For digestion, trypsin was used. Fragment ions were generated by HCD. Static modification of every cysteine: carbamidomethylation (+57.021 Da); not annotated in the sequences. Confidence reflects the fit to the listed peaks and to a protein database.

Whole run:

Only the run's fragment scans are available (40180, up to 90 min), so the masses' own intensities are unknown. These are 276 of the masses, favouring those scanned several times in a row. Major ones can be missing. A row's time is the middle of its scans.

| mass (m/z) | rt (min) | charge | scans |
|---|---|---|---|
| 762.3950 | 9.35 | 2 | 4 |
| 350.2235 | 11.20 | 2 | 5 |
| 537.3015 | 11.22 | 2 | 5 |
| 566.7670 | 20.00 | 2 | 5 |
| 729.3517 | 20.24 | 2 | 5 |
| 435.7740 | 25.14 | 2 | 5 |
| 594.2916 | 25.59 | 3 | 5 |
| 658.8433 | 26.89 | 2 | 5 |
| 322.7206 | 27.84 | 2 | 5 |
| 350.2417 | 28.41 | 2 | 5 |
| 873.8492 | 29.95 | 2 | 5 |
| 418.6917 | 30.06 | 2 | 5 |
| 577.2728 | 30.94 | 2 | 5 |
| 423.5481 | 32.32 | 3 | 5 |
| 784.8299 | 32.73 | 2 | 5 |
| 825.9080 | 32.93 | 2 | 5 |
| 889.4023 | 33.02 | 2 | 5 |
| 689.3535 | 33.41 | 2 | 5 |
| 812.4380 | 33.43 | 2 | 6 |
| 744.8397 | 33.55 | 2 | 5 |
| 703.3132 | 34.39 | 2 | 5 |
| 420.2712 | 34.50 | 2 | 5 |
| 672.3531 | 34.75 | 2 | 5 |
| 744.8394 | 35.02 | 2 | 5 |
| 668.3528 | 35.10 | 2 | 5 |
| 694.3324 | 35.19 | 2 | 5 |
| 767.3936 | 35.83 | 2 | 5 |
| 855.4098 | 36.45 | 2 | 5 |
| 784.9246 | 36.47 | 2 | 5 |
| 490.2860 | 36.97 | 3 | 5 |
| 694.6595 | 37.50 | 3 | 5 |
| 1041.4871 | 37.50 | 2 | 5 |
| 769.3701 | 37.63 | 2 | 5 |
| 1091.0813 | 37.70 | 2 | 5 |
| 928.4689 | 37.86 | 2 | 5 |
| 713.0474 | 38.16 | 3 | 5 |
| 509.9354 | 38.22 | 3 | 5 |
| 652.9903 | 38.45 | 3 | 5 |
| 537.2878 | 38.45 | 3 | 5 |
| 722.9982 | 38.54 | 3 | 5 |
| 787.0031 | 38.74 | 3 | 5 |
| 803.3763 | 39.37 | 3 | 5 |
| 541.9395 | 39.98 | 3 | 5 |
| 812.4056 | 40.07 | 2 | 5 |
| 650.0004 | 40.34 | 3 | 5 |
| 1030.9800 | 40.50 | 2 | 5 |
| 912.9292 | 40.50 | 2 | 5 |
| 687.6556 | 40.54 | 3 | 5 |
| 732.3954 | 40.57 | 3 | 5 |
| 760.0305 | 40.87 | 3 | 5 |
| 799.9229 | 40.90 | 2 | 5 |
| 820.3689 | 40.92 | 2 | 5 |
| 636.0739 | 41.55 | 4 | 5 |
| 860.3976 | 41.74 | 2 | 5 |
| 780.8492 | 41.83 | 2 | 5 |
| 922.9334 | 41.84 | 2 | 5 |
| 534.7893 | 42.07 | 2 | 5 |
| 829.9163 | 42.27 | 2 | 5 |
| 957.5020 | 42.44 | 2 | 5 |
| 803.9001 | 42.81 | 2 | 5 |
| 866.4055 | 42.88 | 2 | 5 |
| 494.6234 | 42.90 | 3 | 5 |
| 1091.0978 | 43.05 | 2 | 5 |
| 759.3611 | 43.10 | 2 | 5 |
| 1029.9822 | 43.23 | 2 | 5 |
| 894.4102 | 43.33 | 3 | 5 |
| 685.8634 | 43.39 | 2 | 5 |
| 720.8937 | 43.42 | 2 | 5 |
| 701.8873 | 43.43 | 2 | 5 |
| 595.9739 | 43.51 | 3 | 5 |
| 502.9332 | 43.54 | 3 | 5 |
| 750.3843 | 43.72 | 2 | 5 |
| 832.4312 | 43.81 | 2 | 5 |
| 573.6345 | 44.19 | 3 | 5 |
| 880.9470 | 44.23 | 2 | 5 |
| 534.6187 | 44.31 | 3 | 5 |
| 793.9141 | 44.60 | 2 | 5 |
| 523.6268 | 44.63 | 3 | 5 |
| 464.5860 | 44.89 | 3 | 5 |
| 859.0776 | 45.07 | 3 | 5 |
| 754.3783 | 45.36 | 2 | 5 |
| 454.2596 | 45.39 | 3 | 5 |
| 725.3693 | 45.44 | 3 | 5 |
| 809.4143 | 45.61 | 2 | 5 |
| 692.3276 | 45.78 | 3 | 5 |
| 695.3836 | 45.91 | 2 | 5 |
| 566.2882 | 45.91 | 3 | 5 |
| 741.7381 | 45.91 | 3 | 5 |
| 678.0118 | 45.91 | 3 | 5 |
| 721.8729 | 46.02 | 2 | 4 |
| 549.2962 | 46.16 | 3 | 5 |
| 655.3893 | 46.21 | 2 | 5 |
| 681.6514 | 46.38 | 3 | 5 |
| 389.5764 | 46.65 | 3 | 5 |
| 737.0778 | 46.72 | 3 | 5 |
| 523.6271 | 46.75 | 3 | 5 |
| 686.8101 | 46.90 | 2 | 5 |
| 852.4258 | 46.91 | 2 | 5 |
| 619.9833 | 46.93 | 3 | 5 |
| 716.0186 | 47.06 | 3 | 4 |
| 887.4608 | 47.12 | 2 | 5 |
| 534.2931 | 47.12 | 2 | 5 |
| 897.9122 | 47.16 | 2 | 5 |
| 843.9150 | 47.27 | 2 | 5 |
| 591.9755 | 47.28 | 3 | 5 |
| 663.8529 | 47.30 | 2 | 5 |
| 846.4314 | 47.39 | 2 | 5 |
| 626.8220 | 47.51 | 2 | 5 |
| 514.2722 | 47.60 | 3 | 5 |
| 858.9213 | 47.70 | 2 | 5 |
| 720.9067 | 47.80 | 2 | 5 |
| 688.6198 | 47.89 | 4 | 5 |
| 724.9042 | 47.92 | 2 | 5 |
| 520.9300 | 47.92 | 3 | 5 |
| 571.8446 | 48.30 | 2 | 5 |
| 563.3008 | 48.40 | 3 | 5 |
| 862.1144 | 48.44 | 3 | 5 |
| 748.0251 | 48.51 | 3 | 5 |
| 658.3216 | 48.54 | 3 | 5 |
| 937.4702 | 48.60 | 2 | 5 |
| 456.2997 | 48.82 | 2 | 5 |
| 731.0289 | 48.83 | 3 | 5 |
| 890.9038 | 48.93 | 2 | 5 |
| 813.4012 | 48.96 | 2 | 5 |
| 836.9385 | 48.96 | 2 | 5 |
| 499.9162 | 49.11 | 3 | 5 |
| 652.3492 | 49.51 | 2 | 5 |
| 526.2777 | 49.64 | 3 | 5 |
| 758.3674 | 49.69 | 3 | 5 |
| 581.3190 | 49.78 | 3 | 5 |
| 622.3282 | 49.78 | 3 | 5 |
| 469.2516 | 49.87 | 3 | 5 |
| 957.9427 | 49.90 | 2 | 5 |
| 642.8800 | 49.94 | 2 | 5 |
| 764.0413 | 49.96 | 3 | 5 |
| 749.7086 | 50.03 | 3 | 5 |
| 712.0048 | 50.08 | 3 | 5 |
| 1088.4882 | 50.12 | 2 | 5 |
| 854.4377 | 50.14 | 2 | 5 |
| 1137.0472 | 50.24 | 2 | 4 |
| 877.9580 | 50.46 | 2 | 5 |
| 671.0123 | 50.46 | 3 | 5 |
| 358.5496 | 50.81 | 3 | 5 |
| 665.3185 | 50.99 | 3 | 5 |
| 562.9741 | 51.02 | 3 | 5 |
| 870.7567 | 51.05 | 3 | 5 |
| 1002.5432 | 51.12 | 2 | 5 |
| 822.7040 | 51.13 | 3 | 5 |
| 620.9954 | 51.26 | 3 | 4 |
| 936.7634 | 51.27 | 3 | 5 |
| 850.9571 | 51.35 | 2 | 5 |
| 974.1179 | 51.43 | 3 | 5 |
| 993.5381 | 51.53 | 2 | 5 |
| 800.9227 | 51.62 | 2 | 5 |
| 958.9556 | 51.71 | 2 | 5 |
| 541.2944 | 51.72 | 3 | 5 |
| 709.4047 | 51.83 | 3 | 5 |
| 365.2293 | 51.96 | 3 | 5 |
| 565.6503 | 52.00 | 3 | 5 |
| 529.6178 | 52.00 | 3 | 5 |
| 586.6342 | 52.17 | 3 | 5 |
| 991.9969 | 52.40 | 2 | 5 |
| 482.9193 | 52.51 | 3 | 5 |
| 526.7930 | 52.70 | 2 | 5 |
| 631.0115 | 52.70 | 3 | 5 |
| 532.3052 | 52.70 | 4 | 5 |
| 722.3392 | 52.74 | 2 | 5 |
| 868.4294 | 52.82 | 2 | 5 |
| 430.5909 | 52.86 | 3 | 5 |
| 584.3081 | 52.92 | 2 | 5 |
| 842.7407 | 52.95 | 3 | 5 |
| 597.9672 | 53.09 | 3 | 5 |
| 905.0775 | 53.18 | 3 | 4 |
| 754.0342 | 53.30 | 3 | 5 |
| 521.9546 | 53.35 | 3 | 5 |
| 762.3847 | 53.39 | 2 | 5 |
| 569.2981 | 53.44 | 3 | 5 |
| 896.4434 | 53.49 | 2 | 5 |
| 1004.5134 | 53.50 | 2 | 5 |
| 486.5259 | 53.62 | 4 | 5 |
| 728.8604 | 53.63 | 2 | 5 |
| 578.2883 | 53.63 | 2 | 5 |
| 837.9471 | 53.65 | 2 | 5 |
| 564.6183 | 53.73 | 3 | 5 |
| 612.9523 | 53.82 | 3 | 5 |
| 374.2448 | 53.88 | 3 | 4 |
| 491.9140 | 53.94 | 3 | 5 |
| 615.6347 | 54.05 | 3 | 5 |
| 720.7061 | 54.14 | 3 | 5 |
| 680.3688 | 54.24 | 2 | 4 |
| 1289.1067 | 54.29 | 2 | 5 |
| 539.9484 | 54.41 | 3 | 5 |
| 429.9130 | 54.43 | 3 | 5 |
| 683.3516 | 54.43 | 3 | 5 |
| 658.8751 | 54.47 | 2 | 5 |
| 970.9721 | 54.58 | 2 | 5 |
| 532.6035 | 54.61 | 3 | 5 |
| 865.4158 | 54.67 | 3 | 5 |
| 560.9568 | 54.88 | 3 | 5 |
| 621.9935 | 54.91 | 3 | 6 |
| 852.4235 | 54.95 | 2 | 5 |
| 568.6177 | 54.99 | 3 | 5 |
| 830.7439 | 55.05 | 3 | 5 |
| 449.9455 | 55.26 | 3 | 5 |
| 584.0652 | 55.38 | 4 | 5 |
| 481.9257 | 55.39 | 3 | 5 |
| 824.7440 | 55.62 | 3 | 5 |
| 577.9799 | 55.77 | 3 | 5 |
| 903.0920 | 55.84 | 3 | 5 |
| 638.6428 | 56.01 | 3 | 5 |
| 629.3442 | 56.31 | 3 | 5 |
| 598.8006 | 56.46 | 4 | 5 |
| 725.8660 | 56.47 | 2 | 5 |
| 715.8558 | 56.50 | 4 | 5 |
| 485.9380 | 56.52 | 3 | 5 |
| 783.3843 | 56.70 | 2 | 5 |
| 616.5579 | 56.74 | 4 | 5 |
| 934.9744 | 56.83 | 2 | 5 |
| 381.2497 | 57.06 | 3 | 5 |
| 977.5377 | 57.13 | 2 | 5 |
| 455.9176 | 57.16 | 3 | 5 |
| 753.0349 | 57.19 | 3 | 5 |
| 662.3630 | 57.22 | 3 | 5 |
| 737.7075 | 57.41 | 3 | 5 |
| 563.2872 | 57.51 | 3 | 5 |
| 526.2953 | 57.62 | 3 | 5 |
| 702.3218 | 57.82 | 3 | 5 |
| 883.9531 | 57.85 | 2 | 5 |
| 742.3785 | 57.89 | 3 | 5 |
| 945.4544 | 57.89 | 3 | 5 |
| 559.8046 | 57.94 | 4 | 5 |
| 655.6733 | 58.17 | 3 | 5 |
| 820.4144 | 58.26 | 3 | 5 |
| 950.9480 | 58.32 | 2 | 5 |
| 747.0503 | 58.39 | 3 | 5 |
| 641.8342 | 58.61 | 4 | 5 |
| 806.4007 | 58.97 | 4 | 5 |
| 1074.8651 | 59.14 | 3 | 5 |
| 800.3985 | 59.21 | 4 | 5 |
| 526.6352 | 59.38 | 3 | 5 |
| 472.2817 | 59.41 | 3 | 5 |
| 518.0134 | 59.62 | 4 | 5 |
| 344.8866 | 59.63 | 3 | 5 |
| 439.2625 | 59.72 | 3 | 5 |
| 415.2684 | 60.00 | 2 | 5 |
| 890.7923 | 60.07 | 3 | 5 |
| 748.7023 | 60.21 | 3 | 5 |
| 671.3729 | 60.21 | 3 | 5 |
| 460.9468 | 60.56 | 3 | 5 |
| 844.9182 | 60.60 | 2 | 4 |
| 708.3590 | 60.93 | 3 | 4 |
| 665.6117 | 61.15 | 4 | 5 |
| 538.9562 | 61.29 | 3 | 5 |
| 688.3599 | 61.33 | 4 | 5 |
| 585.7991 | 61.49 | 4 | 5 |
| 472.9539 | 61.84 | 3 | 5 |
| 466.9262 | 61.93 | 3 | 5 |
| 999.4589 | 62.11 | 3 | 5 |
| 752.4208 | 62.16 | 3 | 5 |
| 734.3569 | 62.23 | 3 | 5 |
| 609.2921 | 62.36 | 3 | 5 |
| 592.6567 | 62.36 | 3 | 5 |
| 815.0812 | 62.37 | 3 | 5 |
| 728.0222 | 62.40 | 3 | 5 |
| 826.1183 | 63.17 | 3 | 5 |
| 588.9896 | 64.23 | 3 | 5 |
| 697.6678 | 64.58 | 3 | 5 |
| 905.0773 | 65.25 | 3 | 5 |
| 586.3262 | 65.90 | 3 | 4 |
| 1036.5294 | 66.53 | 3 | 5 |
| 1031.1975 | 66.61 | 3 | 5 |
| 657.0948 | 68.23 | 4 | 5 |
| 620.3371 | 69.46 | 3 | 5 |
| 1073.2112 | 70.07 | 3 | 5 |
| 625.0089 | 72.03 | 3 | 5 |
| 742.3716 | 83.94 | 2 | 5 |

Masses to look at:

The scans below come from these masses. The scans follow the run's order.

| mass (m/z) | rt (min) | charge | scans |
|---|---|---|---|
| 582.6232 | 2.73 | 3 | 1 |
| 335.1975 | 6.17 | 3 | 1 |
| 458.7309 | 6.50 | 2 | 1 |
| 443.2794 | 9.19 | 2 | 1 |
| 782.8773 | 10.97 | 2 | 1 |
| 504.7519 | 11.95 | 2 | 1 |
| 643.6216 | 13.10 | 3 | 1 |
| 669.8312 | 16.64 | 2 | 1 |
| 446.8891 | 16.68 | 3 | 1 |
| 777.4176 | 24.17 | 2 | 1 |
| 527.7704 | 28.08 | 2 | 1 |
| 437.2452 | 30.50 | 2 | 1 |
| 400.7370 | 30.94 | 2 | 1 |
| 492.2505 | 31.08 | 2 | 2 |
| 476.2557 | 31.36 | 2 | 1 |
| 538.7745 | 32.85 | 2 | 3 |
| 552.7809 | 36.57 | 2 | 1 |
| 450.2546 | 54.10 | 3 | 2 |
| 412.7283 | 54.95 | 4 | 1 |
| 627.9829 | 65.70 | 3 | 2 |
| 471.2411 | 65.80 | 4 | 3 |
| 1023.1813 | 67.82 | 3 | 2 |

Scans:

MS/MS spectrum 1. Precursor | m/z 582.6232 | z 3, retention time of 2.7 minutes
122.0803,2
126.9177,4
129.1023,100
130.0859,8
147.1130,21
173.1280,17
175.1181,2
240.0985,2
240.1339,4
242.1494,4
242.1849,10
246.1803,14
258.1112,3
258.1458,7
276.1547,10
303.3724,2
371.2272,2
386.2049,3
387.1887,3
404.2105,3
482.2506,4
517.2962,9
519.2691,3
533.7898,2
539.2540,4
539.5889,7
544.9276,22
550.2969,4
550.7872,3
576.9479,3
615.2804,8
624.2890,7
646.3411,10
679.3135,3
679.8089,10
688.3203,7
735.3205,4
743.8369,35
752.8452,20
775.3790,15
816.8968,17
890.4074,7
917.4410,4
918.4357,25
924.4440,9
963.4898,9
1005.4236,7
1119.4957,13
Candidates: unidentified

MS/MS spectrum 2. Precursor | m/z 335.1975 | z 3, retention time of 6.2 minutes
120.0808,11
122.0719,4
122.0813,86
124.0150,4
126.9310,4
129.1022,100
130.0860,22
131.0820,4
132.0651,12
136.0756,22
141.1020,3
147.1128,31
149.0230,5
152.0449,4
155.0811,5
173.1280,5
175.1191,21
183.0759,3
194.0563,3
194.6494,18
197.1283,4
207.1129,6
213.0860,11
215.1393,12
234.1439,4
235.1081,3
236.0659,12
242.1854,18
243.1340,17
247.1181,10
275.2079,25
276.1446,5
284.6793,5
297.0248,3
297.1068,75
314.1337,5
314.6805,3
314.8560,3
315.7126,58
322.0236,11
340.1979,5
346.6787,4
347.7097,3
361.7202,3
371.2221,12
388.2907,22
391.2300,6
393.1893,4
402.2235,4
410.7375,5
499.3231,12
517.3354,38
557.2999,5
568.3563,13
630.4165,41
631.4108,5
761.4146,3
Candidates: unknown

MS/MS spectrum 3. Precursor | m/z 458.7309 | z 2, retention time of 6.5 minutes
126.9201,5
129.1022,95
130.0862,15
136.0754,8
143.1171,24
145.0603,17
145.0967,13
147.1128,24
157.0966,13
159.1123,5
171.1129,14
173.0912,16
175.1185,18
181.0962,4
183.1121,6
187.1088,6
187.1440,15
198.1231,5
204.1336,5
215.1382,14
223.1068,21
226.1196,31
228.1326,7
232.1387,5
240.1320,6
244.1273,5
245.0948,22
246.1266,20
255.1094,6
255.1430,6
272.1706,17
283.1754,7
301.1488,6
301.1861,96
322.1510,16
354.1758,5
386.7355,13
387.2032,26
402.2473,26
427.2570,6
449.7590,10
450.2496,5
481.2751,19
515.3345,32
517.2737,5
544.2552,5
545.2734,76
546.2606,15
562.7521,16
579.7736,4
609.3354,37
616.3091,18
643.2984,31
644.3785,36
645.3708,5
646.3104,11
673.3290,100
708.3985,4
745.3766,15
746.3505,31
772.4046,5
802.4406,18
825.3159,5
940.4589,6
Candidates:
1. GSVGAPM[Oxidation]PGK	99%
Fragment matches:
- 673.3290: y_7
- 301.1861: y_3
- 129.1022: y_1-H2O
- 545.2734: y_5
- 609.3354: y_7-CH4SO
- 226.1196: b_3-H2O
- 147.1128: y_1
- 481.2751: y_5-CH4SO
- 616.3091: y_6
- 145.0603: b_2
- 130.0862: y_1-NH3
- 283.1754: y_3-H2O
- 228.1326: int(VGA)
- 301.1488: b_4
- 187.1088: y_2-NH3
- 772.4046: y_8
- 244.1273: b_3
- 354.1758: b_5-H2O
- 204.1336: y_2
- 708.3985: y_8-CH4SO

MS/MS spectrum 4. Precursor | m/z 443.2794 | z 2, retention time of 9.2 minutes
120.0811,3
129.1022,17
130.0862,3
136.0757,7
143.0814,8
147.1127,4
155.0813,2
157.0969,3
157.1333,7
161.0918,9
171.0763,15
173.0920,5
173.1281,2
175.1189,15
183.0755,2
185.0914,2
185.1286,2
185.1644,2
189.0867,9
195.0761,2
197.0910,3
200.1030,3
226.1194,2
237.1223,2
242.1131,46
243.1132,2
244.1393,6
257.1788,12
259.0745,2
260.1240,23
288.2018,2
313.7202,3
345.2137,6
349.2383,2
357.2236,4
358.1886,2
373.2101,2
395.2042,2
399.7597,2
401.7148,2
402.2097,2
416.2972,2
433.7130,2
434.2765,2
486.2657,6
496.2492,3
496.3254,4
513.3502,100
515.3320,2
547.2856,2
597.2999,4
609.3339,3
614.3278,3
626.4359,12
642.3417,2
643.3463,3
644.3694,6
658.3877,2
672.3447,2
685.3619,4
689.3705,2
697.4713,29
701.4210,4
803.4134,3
Candidates:
1. STAIPIKR	99%
Fragment matches:
- 513.3502: y_4
- 242.1131: b_3-H2O
- 697.4713: y_6
- 260.1240: b_3
- 171.0763: b_2-H2O
- 175.1189: y_1
- 257.1788: y_4^2
- 626.4359: y_5
- 161.0918: a_2
- 189.0867: b_2
- 157.1333: int(AI-CO)
- 345.2137: a_4
- 173.0920: int(TA)
- 496.3254: y_4-NH3
- 313.7202: y_5^2
- 155.0813: int(TA-H2O)
- 373.2101: b_4
- 185.1286: int(AI)
- 349.2383: y_6^2
- 434.2765: precursor-H2O^2
- 399.7597: y_7^2
- 416.2972: y_3

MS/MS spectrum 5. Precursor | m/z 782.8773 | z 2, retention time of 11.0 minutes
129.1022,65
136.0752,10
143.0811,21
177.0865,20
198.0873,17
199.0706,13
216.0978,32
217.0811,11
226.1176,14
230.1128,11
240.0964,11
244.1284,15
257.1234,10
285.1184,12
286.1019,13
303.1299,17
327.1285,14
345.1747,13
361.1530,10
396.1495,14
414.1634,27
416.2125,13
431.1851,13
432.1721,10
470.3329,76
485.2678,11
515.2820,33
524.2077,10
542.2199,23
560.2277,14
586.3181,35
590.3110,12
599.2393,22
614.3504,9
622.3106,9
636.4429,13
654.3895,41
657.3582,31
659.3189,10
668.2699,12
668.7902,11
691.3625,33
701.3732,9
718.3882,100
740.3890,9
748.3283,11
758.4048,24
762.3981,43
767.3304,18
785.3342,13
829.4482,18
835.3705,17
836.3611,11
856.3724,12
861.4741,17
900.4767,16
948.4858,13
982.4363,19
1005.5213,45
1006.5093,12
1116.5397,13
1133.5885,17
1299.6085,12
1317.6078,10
Candidates:
1. ESSQQGSVATDKVAAS	99%
Fragment matches:
- 1005.5213: y_11
- 762.3981: y_8
- 691.3625: y_7
- 414.1634: b_4-H2O
- 542.2199: b_5-H2O
- 599.2393: b_6-H2O
- 177.0865: y_2
- 303.1299: int(SSQ)
- 861.4741: y_9
- 1133.5885: y_12
- 244.1284: int(GSV)
- 226.1176: int(GSV-H2O)
- 560.2277: b_5
- 1116.5397: y_12-NH3
- 431.1851: int(SSQQ)
- 286.1019: b_3-H2O
- 785.3342: b_8-H2O
- 948.4858: y_10
- 416.2125: int(ATDK)
- 345.1747: int(TDK)
- 199.0706: b_2-H2O
- 590.3110: y_6
- 285.1184: int(SSQ-H2O)
- 856.3724: b_9-H2O
- 1299.6085: b_13-H2O
- 217.0811: b_2
- 230.1128: y_3-H2O
- 659.3189: b_13^2
- 432.1721: b_4
- 1317.6078: b_13
- 622.3106: y_13-H2O^2

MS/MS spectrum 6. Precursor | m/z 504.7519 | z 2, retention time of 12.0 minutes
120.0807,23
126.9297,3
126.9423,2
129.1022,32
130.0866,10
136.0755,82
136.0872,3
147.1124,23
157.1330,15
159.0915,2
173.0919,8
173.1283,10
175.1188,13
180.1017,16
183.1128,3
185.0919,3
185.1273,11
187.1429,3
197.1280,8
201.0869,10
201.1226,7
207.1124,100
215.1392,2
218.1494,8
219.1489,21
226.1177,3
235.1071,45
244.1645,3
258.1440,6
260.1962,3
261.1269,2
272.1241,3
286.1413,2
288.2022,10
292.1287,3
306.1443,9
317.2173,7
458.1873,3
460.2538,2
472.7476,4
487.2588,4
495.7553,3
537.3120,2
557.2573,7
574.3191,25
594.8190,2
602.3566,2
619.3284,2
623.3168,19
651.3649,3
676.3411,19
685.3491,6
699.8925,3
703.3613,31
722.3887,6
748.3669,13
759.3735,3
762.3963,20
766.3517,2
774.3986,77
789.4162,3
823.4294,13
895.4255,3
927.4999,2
Candidates:
1. AYAEAADVAK	85%
2. another sequence or form	15%
Fragment matches:
- 207.1124: a_2
- 136.0755: immonium Y
- 774.3986: y_8
- 235.1071: b_2
- 129.1022: y_1-H2O
- 703.3613: y_7
- 574.3191: y_6
- 147.1124: y_1
- 130.0866: y_1-NH3
- 201.0869: int(AE)
- 306.1443: b_3
- 218.1494: y_2
- 173.0919: int(AE-CO)
- 317.2173: y_3
- 201.1226: y_2-NH3
- 685.3491: y_7-H2O
- 272.1241: int(AEA)
- 286.1413: int(ADV)

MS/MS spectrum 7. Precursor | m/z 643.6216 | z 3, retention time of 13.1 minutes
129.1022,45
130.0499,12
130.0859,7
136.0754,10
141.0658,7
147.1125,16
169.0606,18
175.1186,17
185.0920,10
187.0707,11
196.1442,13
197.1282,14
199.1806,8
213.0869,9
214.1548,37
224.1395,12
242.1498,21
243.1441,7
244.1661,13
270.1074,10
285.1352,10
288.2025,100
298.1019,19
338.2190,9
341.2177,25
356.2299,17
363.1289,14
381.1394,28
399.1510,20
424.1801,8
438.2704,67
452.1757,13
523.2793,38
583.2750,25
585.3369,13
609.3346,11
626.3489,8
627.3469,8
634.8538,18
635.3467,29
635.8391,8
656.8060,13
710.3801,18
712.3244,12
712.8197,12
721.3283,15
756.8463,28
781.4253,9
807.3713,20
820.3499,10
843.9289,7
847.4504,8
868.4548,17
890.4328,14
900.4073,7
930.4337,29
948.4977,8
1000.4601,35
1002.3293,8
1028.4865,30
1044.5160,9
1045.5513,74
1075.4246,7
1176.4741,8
Candidates:
1. EGETAEFHCSATGNPPPK	99%
Fragment matches:
- 438.2704: y_4
- 129.1022: y_1-H2O
- 1028.4865: y_10
- 756.8463: y_14^2
- 341.2177: y_3
- 583.2750: y_11^2
- 399.1510: b_4-H2O
- 807.3713: y_15^2
- 298.1019: b_3-H2O
- 169.0606: b_2-H2O
- 710.3801: y_7
- 868.4548: y_9
- 147.1125: y_1
- 721.3283: y_13^2
- 244.1661: y_2
- 656.8060: y_12^2
- 712.8197: y_13-NH3^2
- 712.3244: y_13-H2O^2
- 187.0707: b_2
- 609.3346: y_6
- 781.4253: y_8
- 130.0859: y_1-NH3
- 900.4073: y_17^2

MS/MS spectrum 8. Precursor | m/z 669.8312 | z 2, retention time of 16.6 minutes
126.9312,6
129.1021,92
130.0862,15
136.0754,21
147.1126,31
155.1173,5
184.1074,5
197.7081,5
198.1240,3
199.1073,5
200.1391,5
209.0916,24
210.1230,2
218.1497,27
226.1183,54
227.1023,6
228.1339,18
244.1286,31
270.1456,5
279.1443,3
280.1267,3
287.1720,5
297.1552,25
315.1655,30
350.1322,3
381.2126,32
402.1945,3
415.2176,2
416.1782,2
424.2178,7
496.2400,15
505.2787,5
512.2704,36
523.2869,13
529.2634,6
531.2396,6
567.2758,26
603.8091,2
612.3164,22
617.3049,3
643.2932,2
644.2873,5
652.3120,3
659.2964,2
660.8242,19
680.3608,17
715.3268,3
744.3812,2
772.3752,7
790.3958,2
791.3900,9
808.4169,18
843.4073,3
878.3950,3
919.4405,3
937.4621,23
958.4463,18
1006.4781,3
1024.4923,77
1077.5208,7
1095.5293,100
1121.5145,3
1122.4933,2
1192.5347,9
Candidates:
1. DKASEQLADYAK	99%
Fragment matches:
- 1095.5293: y_10
- 129.1021: y_1-H2O
- 1024.4923: y_9
- 226.1183: b_2-H2O
- 381.2126: y_3
- 244.1286: b_2
- 147.1126: y_1
- 315.1655: b_3
- 218.1497: y_2
- 567.2758: y_5
- 297.1552: b_3-H2O
- 937.4621: y_8
- 612.3164: y_11^2
- 136.0754: immonium Y
- 660.8242: precursor-H2O^2
- 958.4463: b_9
- 808.4169: y_7
- 680.3608: y_6
- 496.2400: y_4
- 130.0862: y_1-NH3
- 791.3900: y_7-NH3
- 1192.5347: b_11
- 772.3752: b_7
- 1077.5208: y_10-H2O
- 227.1023: b_2-NH3
- 531.2396: b_5
- 287.1720: a_3
- 200.1391: y_2-H2O
- 1006.4781: y_9-H2O
- 1121.5145: b_10
- 350.1322: int(ADY)
- 402.1945: b_4
- 659.2964: b_6
- 416.1782: int(ASEQ)

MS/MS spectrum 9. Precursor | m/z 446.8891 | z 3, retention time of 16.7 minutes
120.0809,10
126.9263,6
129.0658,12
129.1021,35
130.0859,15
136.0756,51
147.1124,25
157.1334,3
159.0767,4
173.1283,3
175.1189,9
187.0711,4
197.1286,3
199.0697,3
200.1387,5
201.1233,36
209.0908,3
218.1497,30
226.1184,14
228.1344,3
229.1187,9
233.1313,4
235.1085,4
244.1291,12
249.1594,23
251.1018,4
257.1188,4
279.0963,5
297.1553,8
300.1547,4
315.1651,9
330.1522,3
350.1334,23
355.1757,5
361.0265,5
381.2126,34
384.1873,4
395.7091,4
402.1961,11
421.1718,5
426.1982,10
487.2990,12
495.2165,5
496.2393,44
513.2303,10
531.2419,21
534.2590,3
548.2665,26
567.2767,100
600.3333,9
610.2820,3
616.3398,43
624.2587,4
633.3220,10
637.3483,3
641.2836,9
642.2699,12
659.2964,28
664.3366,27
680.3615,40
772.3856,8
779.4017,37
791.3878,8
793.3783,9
The same neutral mass as scan 8, in a different charge state and at about the same time. Recurring here: scan 8's b_6, b_7, y_1, y_2, y_3, y_4, y_5 and y_6.
Candidates:
1. DKASEQLADYAK	99%
Fragment matches:
- 567.2767: y_5
- 136.0756: immonium Y
- 496.2393: y_4
- 680.3615: y_6
- 201.1233: y_2-NH3
- 129.1021: y_1-H2O
- 381.2126: y_3
- 218.1497: y_2
- 659.2964: b_6
- 548.2665: y_10^2
- 147.1124: y_1
- 350.1334: int(ADY)
- 531.2419: b_5
- 130.0859: y_1-NH3
- 226.1184: b_2-H2O
- 642.2699: b_6-NH3
- 244.1291: b_2
- 402.1961: b_4
- 513.2303: b_5-H2O
- 315.1651: b_3
- 641.2836: b_6-H2O
- 297.1553: b_3-H2O
- 772.3856: b_7
- 791.3878: y_7-NH3
- 279.0963: int(DY)
- 200.1387: y_2-H2O
- 421.1718: int(ADYA)
- 251.1018: int(DY-CO)
- 187.0711: int(AD)
- 395.7091: y_7-H2O^2
- 257.1188: b_5-H2O^2
- 384.1873: b_4-H2O
- 300.1547: int(LAD)
- 159.0767: int(AS)
- 235.1085: int(YA)
- 330.1522: b_6^2

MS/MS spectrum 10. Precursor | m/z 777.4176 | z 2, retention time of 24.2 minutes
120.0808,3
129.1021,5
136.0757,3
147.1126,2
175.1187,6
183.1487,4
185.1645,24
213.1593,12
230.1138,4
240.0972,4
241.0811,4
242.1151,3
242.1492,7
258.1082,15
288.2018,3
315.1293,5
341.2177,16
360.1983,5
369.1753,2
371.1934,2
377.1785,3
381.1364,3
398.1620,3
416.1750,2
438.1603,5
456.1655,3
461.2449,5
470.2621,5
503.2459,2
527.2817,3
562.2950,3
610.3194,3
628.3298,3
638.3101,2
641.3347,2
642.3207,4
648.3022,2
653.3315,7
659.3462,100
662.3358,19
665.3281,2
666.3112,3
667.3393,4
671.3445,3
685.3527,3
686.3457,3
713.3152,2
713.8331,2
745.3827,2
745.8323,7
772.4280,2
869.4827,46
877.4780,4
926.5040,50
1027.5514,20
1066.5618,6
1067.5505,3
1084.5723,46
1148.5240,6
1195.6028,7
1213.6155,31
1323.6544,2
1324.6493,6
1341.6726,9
Candidates:
1. VIQEGTGPIPTTGQR	99%
Fragment matches:
- 659.3462: y_6
- 926.5040: y_9
- 1084.5723: y_11
- 869.4827: y_8
- 1213.6155: y_12
- 185.1645: a_2
- 1027.5514: y_10
- 662.3358: y_13-H2O^2
- 341.2177: b_3
- 258.1082: int(QE)
- 213.1593: b_2
- 1341.6726: y_13
- 242.1492: int(IQ)
- 1195.6028: y_12-H2O
- 175.1187: y_1
- 1066.5618: y_11-H2O
- 1324.6493: y_13-NH3
- 360.1983: y_3
- 461.2449: y_4
- 470.2621: b_4
- 315.1293: int(QEG)
- 642.3207: y_6-NH3
- 230.1138: int(QE-CO)
- 667.3393: b_7-H2O
- 877.4780: b_9-H2O
- 240.0972: int(QE-H2O)
- 562.2950: y_5
- 1067.5505: y_11-NH3
- 628.3298: b_6
- 671.3445: y_13^2
- 610.3194: b_6-H2O
- 685.3527: b_7
- 527.2817: b_5
- 1323.6544: y_13-H2O
- 371.1934: int(IQE)
- 641.3347: y_6-H2O
- 416.1750: int(QEGT)
- 772.4280: y_7

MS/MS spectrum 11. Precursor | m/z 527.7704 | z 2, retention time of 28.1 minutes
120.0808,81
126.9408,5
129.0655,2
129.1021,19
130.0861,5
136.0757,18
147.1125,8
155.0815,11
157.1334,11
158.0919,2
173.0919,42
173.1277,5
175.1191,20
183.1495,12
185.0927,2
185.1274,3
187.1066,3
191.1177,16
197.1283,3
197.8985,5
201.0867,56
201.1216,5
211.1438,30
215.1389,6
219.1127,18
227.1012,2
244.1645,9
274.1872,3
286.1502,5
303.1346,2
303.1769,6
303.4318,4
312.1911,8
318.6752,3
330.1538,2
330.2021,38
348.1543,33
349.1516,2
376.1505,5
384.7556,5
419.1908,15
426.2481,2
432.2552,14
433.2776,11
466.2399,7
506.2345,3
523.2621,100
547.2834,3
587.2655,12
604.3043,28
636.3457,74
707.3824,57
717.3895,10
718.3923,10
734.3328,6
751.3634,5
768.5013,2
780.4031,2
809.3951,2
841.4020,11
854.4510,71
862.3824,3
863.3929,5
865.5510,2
Candidates:
1. FEAAIGYGAR	45%
2. FEAAGIYGAR	30%
3. another sequence or form	25%
These differ by one swap of neighbours.
Fragment matches for the leading candidate:
- 523.2621: y_5
- 120.0808: immonium F
- 636.3457: y_6
- 707.3824: y_7
- 201.0867: int(EA)
- 173.0919: int(EA-CO)
- 348.1543: b_3
- 175.1191: y_1
- 136.0757: immonium Y
- 419.1908: b_4
- 157.1334: int(AI-CO)
- 466.2399: y_4
- 303.1769: y_3
- 286.1502: y_3-NH3
- 506.2345: y_5-NH3
- 185.1274: int(AI)
- 318.6752: y_6^2
- 129.0655: int(GA)
- 158.0919: y_1-NH3
- 349.1516: int(GYGA)
Probably mixed in: KVEDDFQIGDSVAR (3+, m/z 526.93): y_4 432.2552, y_5 547.2834, b_5 587.2655, y_6 604.3043, y_7 717.3895, b_6 734.3328

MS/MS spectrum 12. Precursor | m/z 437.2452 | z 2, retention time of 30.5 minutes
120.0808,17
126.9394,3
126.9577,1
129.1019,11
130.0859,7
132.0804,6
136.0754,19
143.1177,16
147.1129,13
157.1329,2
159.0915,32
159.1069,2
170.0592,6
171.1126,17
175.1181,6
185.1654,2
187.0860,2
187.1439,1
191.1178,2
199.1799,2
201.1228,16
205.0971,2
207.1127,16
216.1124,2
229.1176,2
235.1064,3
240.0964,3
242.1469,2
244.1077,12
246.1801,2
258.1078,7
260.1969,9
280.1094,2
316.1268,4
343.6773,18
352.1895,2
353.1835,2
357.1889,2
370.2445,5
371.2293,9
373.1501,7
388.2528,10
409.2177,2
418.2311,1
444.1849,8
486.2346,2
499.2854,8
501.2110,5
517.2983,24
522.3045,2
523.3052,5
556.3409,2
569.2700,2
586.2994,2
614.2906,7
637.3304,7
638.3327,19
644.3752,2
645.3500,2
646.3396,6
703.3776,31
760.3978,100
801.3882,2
Candidates:
1. LGWEQLK	99%
Fragment matches:
- 760.3978: y_6
- 159.0915: immonium W
- 703.3776: y_5
- 517.2983: y_4
- 343.6773: y_5-NH3^2
- 171.1126: b_2
- 143.1177: a_2
- 147.1129: y_1
- 244.1077: int(GW)
- 129.1019: y_1-H2O
- 388.2528: y_3
- 260.1969: y_2
- 371.2293: y_3-NH3
- 499.2854: y_4-H2O
- 444.1849: int(WEQ)
- 130.0859: y_1-NH3
- 614.2906: b_5
- 258.1078: int(EQ)
- 373.1501: int(GWE)
- 501.2110: int(GWEQ)
- 370.2445: y_3-H2O
- 316.1268: int(WE)
- 240.0964: int(EQ-H2O)
- 586.2994: a_5
- 216.1124: int(GW-CO)
- 357.1889: b_3
- 352.1895: y_5^2
- 486.2346: b_4

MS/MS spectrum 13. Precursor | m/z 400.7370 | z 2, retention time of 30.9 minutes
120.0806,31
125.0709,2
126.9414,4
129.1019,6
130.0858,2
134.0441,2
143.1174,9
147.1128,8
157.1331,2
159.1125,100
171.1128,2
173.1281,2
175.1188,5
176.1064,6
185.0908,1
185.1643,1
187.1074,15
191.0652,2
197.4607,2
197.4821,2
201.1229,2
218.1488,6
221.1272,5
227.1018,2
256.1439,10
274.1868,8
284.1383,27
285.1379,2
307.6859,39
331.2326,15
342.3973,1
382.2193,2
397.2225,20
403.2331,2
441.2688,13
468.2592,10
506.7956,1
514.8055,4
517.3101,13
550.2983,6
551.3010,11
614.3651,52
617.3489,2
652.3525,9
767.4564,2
Candidates:
1. SVPWLAK	85%
2. another sequence or form	15%
Fragment matches:
- 159.1125: a_2
- 614.3651: y_5
- 307.6859: y_5^2
- 284.1383: int(PW)
- 397.2225: int(PWL)
- 331.2326: y_3
- 187.1074: b_2
- 517.3101: y_4
- 256.1439: int(PW-CO)
- 468.2592: int(PWLA)
- 147.1128: y_1
- 218.1488: y_2
- 129.1019: y_1-H2O
- 130.0858: y_1-NH3
- 201.1229: y_2-NH3

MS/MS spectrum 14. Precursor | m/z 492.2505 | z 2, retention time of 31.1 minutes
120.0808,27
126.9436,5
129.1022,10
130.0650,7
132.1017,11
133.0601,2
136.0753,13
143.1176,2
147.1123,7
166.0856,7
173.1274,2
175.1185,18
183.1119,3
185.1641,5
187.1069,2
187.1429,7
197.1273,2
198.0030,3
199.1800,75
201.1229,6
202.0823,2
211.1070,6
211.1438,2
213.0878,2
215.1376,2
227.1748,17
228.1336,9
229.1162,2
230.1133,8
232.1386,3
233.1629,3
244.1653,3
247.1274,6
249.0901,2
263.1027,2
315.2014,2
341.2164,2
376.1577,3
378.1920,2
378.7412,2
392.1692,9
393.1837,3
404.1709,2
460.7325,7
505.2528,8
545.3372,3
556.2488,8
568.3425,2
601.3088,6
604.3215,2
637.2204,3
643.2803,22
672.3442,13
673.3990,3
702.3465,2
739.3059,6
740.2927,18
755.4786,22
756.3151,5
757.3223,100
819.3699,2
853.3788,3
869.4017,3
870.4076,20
Candidates:
1. LLNSYW[Dioxidation]R	90%
Fragment matches:
- 757.3223: y_5
- 199.1800: a_2
- 643.2803: y_4
- 870.4076: y_6
- 740.2927: y_5-NH3
- 175.1185: y_1
- 227.1748: b_2
- 136.0753: immonium Y
- 228.1336: int(LN)
- 556.2488: y_3
- 739.3059: y_5-H2O
- 853.3788: y_6-NH3
- 376.1577: y_2-NH3
- 393.1837: y_2
- 341.2164: b_3
- 202.0823: int(NS)

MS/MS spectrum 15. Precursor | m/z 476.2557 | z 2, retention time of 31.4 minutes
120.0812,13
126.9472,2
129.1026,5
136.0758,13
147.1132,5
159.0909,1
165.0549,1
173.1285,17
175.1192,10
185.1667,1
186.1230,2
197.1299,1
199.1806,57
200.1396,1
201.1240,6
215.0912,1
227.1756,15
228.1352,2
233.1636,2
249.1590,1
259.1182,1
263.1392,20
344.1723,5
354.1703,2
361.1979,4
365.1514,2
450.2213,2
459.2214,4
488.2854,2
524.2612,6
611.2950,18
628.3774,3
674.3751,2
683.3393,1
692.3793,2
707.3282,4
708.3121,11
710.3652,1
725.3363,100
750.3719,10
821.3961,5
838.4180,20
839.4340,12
Compared with scan 14, the neutral mass is about 31.99 Da lighter. Recurring here: scan 14's b_2 and y_1. Moved by the same mass: scan 14's y_2 to 361.1979, y_3 to 524.2612, y_4 to 611.2950, y_5 to 725.3363, y_6 to 838.4180.
Candidates:
1. LLNSYWR	98%
Fragment matches:
- 725.3363: y_5
- 199.1806: a_2
- 838.4180: y_6
- 611.2950: y_4
- 227.1756: b_2
- 136.0758: immonium Y
- 708.3121: y_5-NH3
- 175.1192: y_1
- 524.2612: y_3
- 821.3961: y_6-NH3
- 344.1723: y_2-NH3
- 361.1979: y_2
- 707.3282: y_5-H2O
- 228.1352: int(LN)
- 354.1703: y_5-H2O^2
- 159.0909: immonium W
- 200.1396: int(LN-CO)

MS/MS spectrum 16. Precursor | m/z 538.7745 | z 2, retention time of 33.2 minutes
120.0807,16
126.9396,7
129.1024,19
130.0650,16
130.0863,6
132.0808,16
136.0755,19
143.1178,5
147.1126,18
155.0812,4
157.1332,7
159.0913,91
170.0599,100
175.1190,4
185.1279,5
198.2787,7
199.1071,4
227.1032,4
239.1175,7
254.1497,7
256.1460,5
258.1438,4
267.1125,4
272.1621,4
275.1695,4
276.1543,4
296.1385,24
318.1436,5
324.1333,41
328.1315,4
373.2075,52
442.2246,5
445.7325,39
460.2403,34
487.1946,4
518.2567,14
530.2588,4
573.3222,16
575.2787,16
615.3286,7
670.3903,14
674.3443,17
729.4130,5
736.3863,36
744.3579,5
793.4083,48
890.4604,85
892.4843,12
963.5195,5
Candidates:
1. WPGYLSPEK	99%
Fragment matches:
- 159.0913: immonium W
- 890.4604: y_8
- 373.2075: y_3
- 793.4083: y_7
- 445.7325: y_8^2
- 736.3863: y_6
- 460.2403: y_4
- 136.0755: immonium Y
- 129.1024: y_1-H2O
- 147.1126: y_1
- 573.3222: y_5
- 518.2567: int(PGYLS)
- 130.0863: y_1-NH3
- 256.1460: a_2
- 318.1436: int(PGY)
- 442.2246: y_4-H2O
- 227.1032: int(PE)
- 258.1438: y_2-H2O
- 276.1543: y_2
- 530.2588: precursor-NH3^2
- 155.0812: int(PG)
- 199.1071: int(PE-CO)

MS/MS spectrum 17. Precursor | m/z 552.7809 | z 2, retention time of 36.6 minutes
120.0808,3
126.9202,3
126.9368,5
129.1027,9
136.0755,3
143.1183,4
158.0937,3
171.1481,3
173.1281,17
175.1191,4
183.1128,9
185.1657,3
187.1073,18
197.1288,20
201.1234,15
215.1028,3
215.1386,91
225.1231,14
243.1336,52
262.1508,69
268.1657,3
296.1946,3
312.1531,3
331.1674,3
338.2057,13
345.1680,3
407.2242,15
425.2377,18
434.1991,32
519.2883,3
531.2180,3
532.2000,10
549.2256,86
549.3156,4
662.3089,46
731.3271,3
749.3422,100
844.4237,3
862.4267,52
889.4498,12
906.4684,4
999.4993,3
Candidates:
1. ELLSLN[Deamidated]GDSR	99%
Fragment matches:
- 749.3422: y_7
- 215.1386: a_2
- 549.2256: y_5
- 262.1508: y_2
- 243.1336: b_2
- 862.4267: y_8
- 662.3089: y_6
- 434.1991: y_4
- 425.2377: b_4-H2O
- 173.1281: int(LS-CO)
- 201.1234: int(LS)
- 225.1231: b_2-H2O
- 338.2057: b_3-H2O
- 532.2000: y_5-NH3
- 183.1128: int(LS-H2O)
- 175.1191: y_1
- 731.3271: y_7-H2O
- 531.2180: y_5-H2O
- 158.0937: y_1-NH3

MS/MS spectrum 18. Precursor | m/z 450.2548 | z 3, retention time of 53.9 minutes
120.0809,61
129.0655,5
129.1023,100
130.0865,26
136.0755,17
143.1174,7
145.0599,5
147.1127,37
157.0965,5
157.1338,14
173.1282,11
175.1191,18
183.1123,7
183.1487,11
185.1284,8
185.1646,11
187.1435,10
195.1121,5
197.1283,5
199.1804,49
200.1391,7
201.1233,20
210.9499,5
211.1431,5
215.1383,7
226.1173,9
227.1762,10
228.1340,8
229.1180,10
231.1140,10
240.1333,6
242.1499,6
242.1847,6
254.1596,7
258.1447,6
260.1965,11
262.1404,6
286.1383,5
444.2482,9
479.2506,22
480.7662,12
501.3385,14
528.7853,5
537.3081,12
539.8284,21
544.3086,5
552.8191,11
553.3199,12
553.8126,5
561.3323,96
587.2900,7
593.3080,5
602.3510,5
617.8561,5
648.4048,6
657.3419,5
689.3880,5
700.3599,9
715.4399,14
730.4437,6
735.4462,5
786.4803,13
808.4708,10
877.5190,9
Candidates:
1. SGVEVFNKDLLK	98%
Fragment matches:
- 129.1023: y_1-H2O
- 120.0809: immonium F
- 147.1127: y_1
- 130.0865: y_1-NH3
- 553.3199: y_9^2
- 260.1965: y_2
- 187.1435: y_3^2
- 877.5190: y_7
- 226.1173: b_3-H2O
- 444.2482: precursor-H2O^3
- 242.1847: y_2-H2O
- 730.4437: y_6
- 286.1383: int(GVE)
- 544.3086: y_9-H2O^2
- 145.0599: b_2
- 593.3080: b_11-NH3^2

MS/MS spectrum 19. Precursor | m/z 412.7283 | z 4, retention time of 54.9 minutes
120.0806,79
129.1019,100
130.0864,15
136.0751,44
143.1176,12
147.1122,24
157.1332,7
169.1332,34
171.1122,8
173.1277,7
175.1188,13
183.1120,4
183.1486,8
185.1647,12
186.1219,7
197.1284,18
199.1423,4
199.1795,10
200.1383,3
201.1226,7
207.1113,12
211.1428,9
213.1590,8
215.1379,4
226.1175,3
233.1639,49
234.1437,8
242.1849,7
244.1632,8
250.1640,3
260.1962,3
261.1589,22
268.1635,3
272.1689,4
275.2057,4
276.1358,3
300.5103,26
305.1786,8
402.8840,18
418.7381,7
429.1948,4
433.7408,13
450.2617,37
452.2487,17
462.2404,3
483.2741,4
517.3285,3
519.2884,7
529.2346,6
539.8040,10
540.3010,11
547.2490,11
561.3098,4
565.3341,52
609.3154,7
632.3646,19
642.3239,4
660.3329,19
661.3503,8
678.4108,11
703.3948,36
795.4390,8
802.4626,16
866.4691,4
Candidates:
1. EGKYSLAPVADELKK	99%
Fragment matches:
- 129.1019: y_1-H2O
- 136.0751: immonium Y
- 450.2617: y_8^2
- 703.3948: y_6
- 300.5103: y_8^3
- 147.1122: y_1
- 632.3646: y_5
- 660.3329: b_6-H2O
- 802.4626: y_7
- 130.0864: y_1-NH3
- 547.2490: b_5-H2O
- 429.1948: int(ADEL)
- 275.2057: y_2
- 517.3285: y_4
- 250.1640: y_4-H2O^2
- 268.1635: int(APV)

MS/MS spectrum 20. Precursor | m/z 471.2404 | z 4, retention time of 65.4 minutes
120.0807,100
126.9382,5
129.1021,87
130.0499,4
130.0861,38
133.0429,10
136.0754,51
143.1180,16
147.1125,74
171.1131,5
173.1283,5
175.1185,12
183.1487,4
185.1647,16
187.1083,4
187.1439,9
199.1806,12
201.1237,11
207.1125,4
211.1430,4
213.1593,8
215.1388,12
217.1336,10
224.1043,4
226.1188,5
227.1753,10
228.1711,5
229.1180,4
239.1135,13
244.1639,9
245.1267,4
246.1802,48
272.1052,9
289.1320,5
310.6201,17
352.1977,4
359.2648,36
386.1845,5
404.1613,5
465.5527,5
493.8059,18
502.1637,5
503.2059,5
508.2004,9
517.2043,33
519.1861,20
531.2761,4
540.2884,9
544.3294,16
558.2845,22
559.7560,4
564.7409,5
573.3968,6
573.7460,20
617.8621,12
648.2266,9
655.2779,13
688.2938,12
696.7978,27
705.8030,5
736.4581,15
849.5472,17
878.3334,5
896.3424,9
Candidates:
1. CKDDEFTHLYTLIVK	99%
Fragment matches:
- 120.0807: immonium F
- 129.1021: y_1-H2O
- 147.1125: y_1
- 136.0754: immonium Y
- 246.1802: y_2
- 130.0861: y_1-NH3
- 359.2648: y_3
- 517.2043: b_8^2
- 696.7978: b_11-H2O^2
- 573.7460: b_9^2
- 519.1861: b_4
- 493.8059: y_8^2
- 849.5472: y_7
- 185.1647: int(IV-CO)
- 544.3294: y_9^2
- 736.4581: y_6
- 239.1135: int(TH)
- 655.2779: b_10^2
- 215.1388: int(TL)
- 199.1806: int(LI-CO)
- 617.8621: y_10^2
- 227.1753: int(LI)
- 133.0429: a_1
- 508.2004: b_8-H2O^2
- 272.1052: b_2-NH3
- 187.1439: int(TL-CO)
- 896.3424: b_7
- 648.2266: b_5
- 213.1593: int(IV)
- 573.3968: y_5
- 705.8030: b_11^2
- 228.1711: y_2-H2O
- 564.7409: b_9-H2O^2
- 386.1845: int(FTH)
- 289.1320: b_2
- 404.1613: b_3
- 502.1637: b_4-NH3
- 878.3334: b_7-H2O
- 352.1977: int(THL)

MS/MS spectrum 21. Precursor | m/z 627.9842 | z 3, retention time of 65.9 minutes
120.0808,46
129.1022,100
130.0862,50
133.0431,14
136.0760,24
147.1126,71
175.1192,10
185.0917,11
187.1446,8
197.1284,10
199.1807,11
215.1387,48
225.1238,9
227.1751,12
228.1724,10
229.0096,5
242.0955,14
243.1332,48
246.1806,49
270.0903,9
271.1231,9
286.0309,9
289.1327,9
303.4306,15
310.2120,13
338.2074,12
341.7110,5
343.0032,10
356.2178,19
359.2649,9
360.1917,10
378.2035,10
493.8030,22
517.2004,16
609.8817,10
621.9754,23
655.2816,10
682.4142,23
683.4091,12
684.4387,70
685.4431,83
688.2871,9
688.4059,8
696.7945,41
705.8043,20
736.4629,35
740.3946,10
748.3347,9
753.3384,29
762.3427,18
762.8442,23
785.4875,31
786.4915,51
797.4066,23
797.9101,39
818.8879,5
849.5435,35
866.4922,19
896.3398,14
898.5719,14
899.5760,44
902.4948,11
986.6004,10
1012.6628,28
The same neutral mass as scan 20, at another charge and at about the same time. The peaks in common include scan 20's b_10^2, b_11^2, y_1, y_2, y_3, y_6, y_7 and y_8^2.
Candidates:
1. CKDDEFTHLYTLIVK	99%
Fragment matches:
- 129.1022: y_1-H2O
- 147.1126: y_1
- 130.0862: y_1-NH3
- 246.1806: y_2
- 120.0808: immonium F
- 696.7945: b_11-H2O^2
- 797.9101: y_13^2 M+1
- 849.5435: y_7
- 736.4629: y_6
- 753.3384: b_12-H2O^2
- 136.0760: immonium Y
- 797.4066: y_13^2
- 762.8442: b_12^2 M+1
- 621.9754: precursor-H2O^3
- 493.8030: y_8^2
- 705.8043: b_11^2
- 762.3427: b_12^2
- 517.2004: b_8^2
- 896.3398: b_7
- 133.0431: a_1
- 360.1917: int(LYT-H2O)
- 986.6004: y_8
- 378.2035: int(LYT)
- 655.2816: b_10^2
- 228.1724: y_2-H2O
- 359.2649: y_3
- 271.1231: b_2-H2O
- 289.1327: b_2
- 818.8879: b_13^2
Probably mixed in: ELLLTPVIISR (2+, m/z 627.40): y_1 175.1192, b_2 243.1332, b_3 356.2178, y_6 684.4387, y_7 785.4875, y_8 898.5719

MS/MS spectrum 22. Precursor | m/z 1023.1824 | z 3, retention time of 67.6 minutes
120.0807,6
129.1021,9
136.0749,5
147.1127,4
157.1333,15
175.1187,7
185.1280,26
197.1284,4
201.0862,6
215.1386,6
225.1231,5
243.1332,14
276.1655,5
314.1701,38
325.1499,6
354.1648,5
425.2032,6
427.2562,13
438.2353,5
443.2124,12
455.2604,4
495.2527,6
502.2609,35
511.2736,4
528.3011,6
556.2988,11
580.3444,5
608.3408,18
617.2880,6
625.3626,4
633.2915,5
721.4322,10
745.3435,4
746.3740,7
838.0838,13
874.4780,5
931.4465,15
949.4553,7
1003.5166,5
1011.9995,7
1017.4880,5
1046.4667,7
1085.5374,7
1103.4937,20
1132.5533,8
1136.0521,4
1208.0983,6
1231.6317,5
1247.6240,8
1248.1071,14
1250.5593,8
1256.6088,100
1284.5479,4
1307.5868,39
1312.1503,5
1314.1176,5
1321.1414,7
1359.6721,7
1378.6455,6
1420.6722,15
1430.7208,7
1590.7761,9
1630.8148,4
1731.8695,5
Candidates:
1. ALELEPGSTFYQTSLAQVEEKLNESQR	99%
Fragment matches:
- 1256.6088: y_22^2
- 314.1701: b_3
- 502.2609: y_8^2
- 185.1280: b_2
- 157.1333: a_2
- 1420.6722: b_13-NH3
- 243.1332: int(LE)
- 1248.1071: y_22-NH3^2
- 427.2562: b_4
- 556.2988: b_5
- 1132.5533: y_9
- 1247.6240: y_22-H2O^2
- 1011.9995: y_17^2
- 175.1187: y_1
- 1430.7208: y_12
- 1359.6721: y_11
- 746.3740: y_6
- 1085.5374: y_18^2
- 1321.1414: y_23^2
- 120.0807: immonium F
- 528.3011: a_5
- 1208.0983: y_21^2
- 215.1386: int(LE-CO)
- 1231.6317: y_10
- 1017.4880: precursor-NH3^3
- 225.1231: int(LE-H2O)
- 633.2915: y_5
- 1312.1503: y_23-H2O^2
- 1731.8695: y_15
- 874.4780: y_7
- 136.0749: immonium Y
- 1003.5166: y_8
- 1136.0521: y_19^2
- 1630.8148: y_14

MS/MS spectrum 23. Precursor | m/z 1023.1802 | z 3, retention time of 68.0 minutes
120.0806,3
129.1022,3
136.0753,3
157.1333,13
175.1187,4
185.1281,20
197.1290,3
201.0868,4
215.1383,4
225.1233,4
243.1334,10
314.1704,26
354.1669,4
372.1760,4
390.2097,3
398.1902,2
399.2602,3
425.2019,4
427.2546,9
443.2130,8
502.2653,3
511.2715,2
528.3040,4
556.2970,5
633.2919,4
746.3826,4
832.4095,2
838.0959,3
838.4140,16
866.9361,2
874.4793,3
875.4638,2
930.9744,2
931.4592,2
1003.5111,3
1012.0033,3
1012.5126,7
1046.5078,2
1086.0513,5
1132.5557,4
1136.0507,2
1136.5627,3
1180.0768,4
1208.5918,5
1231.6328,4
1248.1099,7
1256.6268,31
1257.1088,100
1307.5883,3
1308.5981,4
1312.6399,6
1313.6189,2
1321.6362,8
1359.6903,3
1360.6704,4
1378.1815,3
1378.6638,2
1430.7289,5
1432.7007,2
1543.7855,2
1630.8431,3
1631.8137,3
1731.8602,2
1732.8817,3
The same precursor as scan 22 and at about the same time. The peaks in common include that scan's y_10, y_11, y_12, y_14, y_15, y_17^2, y_19^2 and y_22^2.
Candidates:
1. ALELEPGSTFYQTSLAQVEEKLNESQR	99%
Fragment matches:
- 1256.6268: y_22^2
- 314.1704: b_3
- 185.1281: b_2
- 157.1333: a_2
- 243.1334: int(LE)
- 427.2546: b_4
- 1248.1099: y_22-NH3^2
- 1312.6399: y_23-NH3^2
- 1430.7289: y_12
- 556.2970: b_5
- 1208.5918: b_11
- 1132.5557: y_9
- 633.2919: y_5
- 215.1383: int(LE-CO)
- 746.3826: y_6
- 528.3040: a_5
- 1231.6328: y_10
- 372.1760: int(ELE)
- 175.1187: y_1
- 354.1669: int(ELE-H2O)
- 225.1233: int(LE-H2O)
- 1359.6903: y_11
- 874.4793: y_7
- 1003.5111: y_8
- 390.2097: y_3
- 120.0806: immonium F
- 502.2653: y_8^2
- 136.0753: immonium Y
- 399.2602: a_4
- 1630.8431: y_14
- 1012.0033: y_17^2
- 1731.8602: y_15
- 1136.0507: y_19^2
- 1543.7855: y_13

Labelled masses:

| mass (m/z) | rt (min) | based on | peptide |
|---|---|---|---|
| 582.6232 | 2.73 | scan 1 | not assigned |
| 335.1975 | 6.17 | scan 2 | not assigned |
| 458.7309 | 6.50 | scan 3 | GSVGAPM[Oxidation]PGK |
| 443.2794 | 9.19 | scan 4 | STAIPIKR |
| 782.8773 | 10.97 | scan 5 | ESSQQGSVATDKVAAS |
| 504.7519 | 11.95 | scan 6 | AYAEAADVAK |
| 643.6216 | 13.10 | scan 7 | EGETAEFHCSATGNPPPK |
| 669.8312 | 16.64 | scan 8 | DKASEQLADYAK |
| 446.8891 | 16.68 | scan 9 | DKASEQLADYAK |
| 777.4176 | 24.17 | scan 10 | VIQEGTGPIPTTGQR |
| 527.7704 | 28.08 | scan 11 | FEAAIGYGAR (only a guess) |
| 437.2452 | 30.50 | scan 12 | LGWEQLK |
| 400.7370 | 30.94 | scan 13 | SVPWLAK |
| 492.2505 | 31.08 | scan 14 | LLNSYW[Dioxidation]R |
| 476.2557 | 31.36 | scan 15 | LLNSYWR |
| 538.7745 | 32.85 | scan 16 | WPGYLSPEK |
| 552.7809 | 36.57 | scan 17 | ELLSLN[Deamidated]GDSR |
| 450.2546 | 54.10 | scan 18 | SGVEVFNKDLLK |
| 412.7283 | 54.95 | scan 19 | EGKYSLAPVADELKK |
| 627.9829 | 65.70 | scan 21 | CKDDEFTHLYTLIVK |
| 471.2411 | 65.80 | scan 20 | CKDDEFTHLYTLIVK |
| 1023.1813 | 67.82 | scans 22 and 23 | ALELEPGSTFYQTSLAQVEEKLNESQR |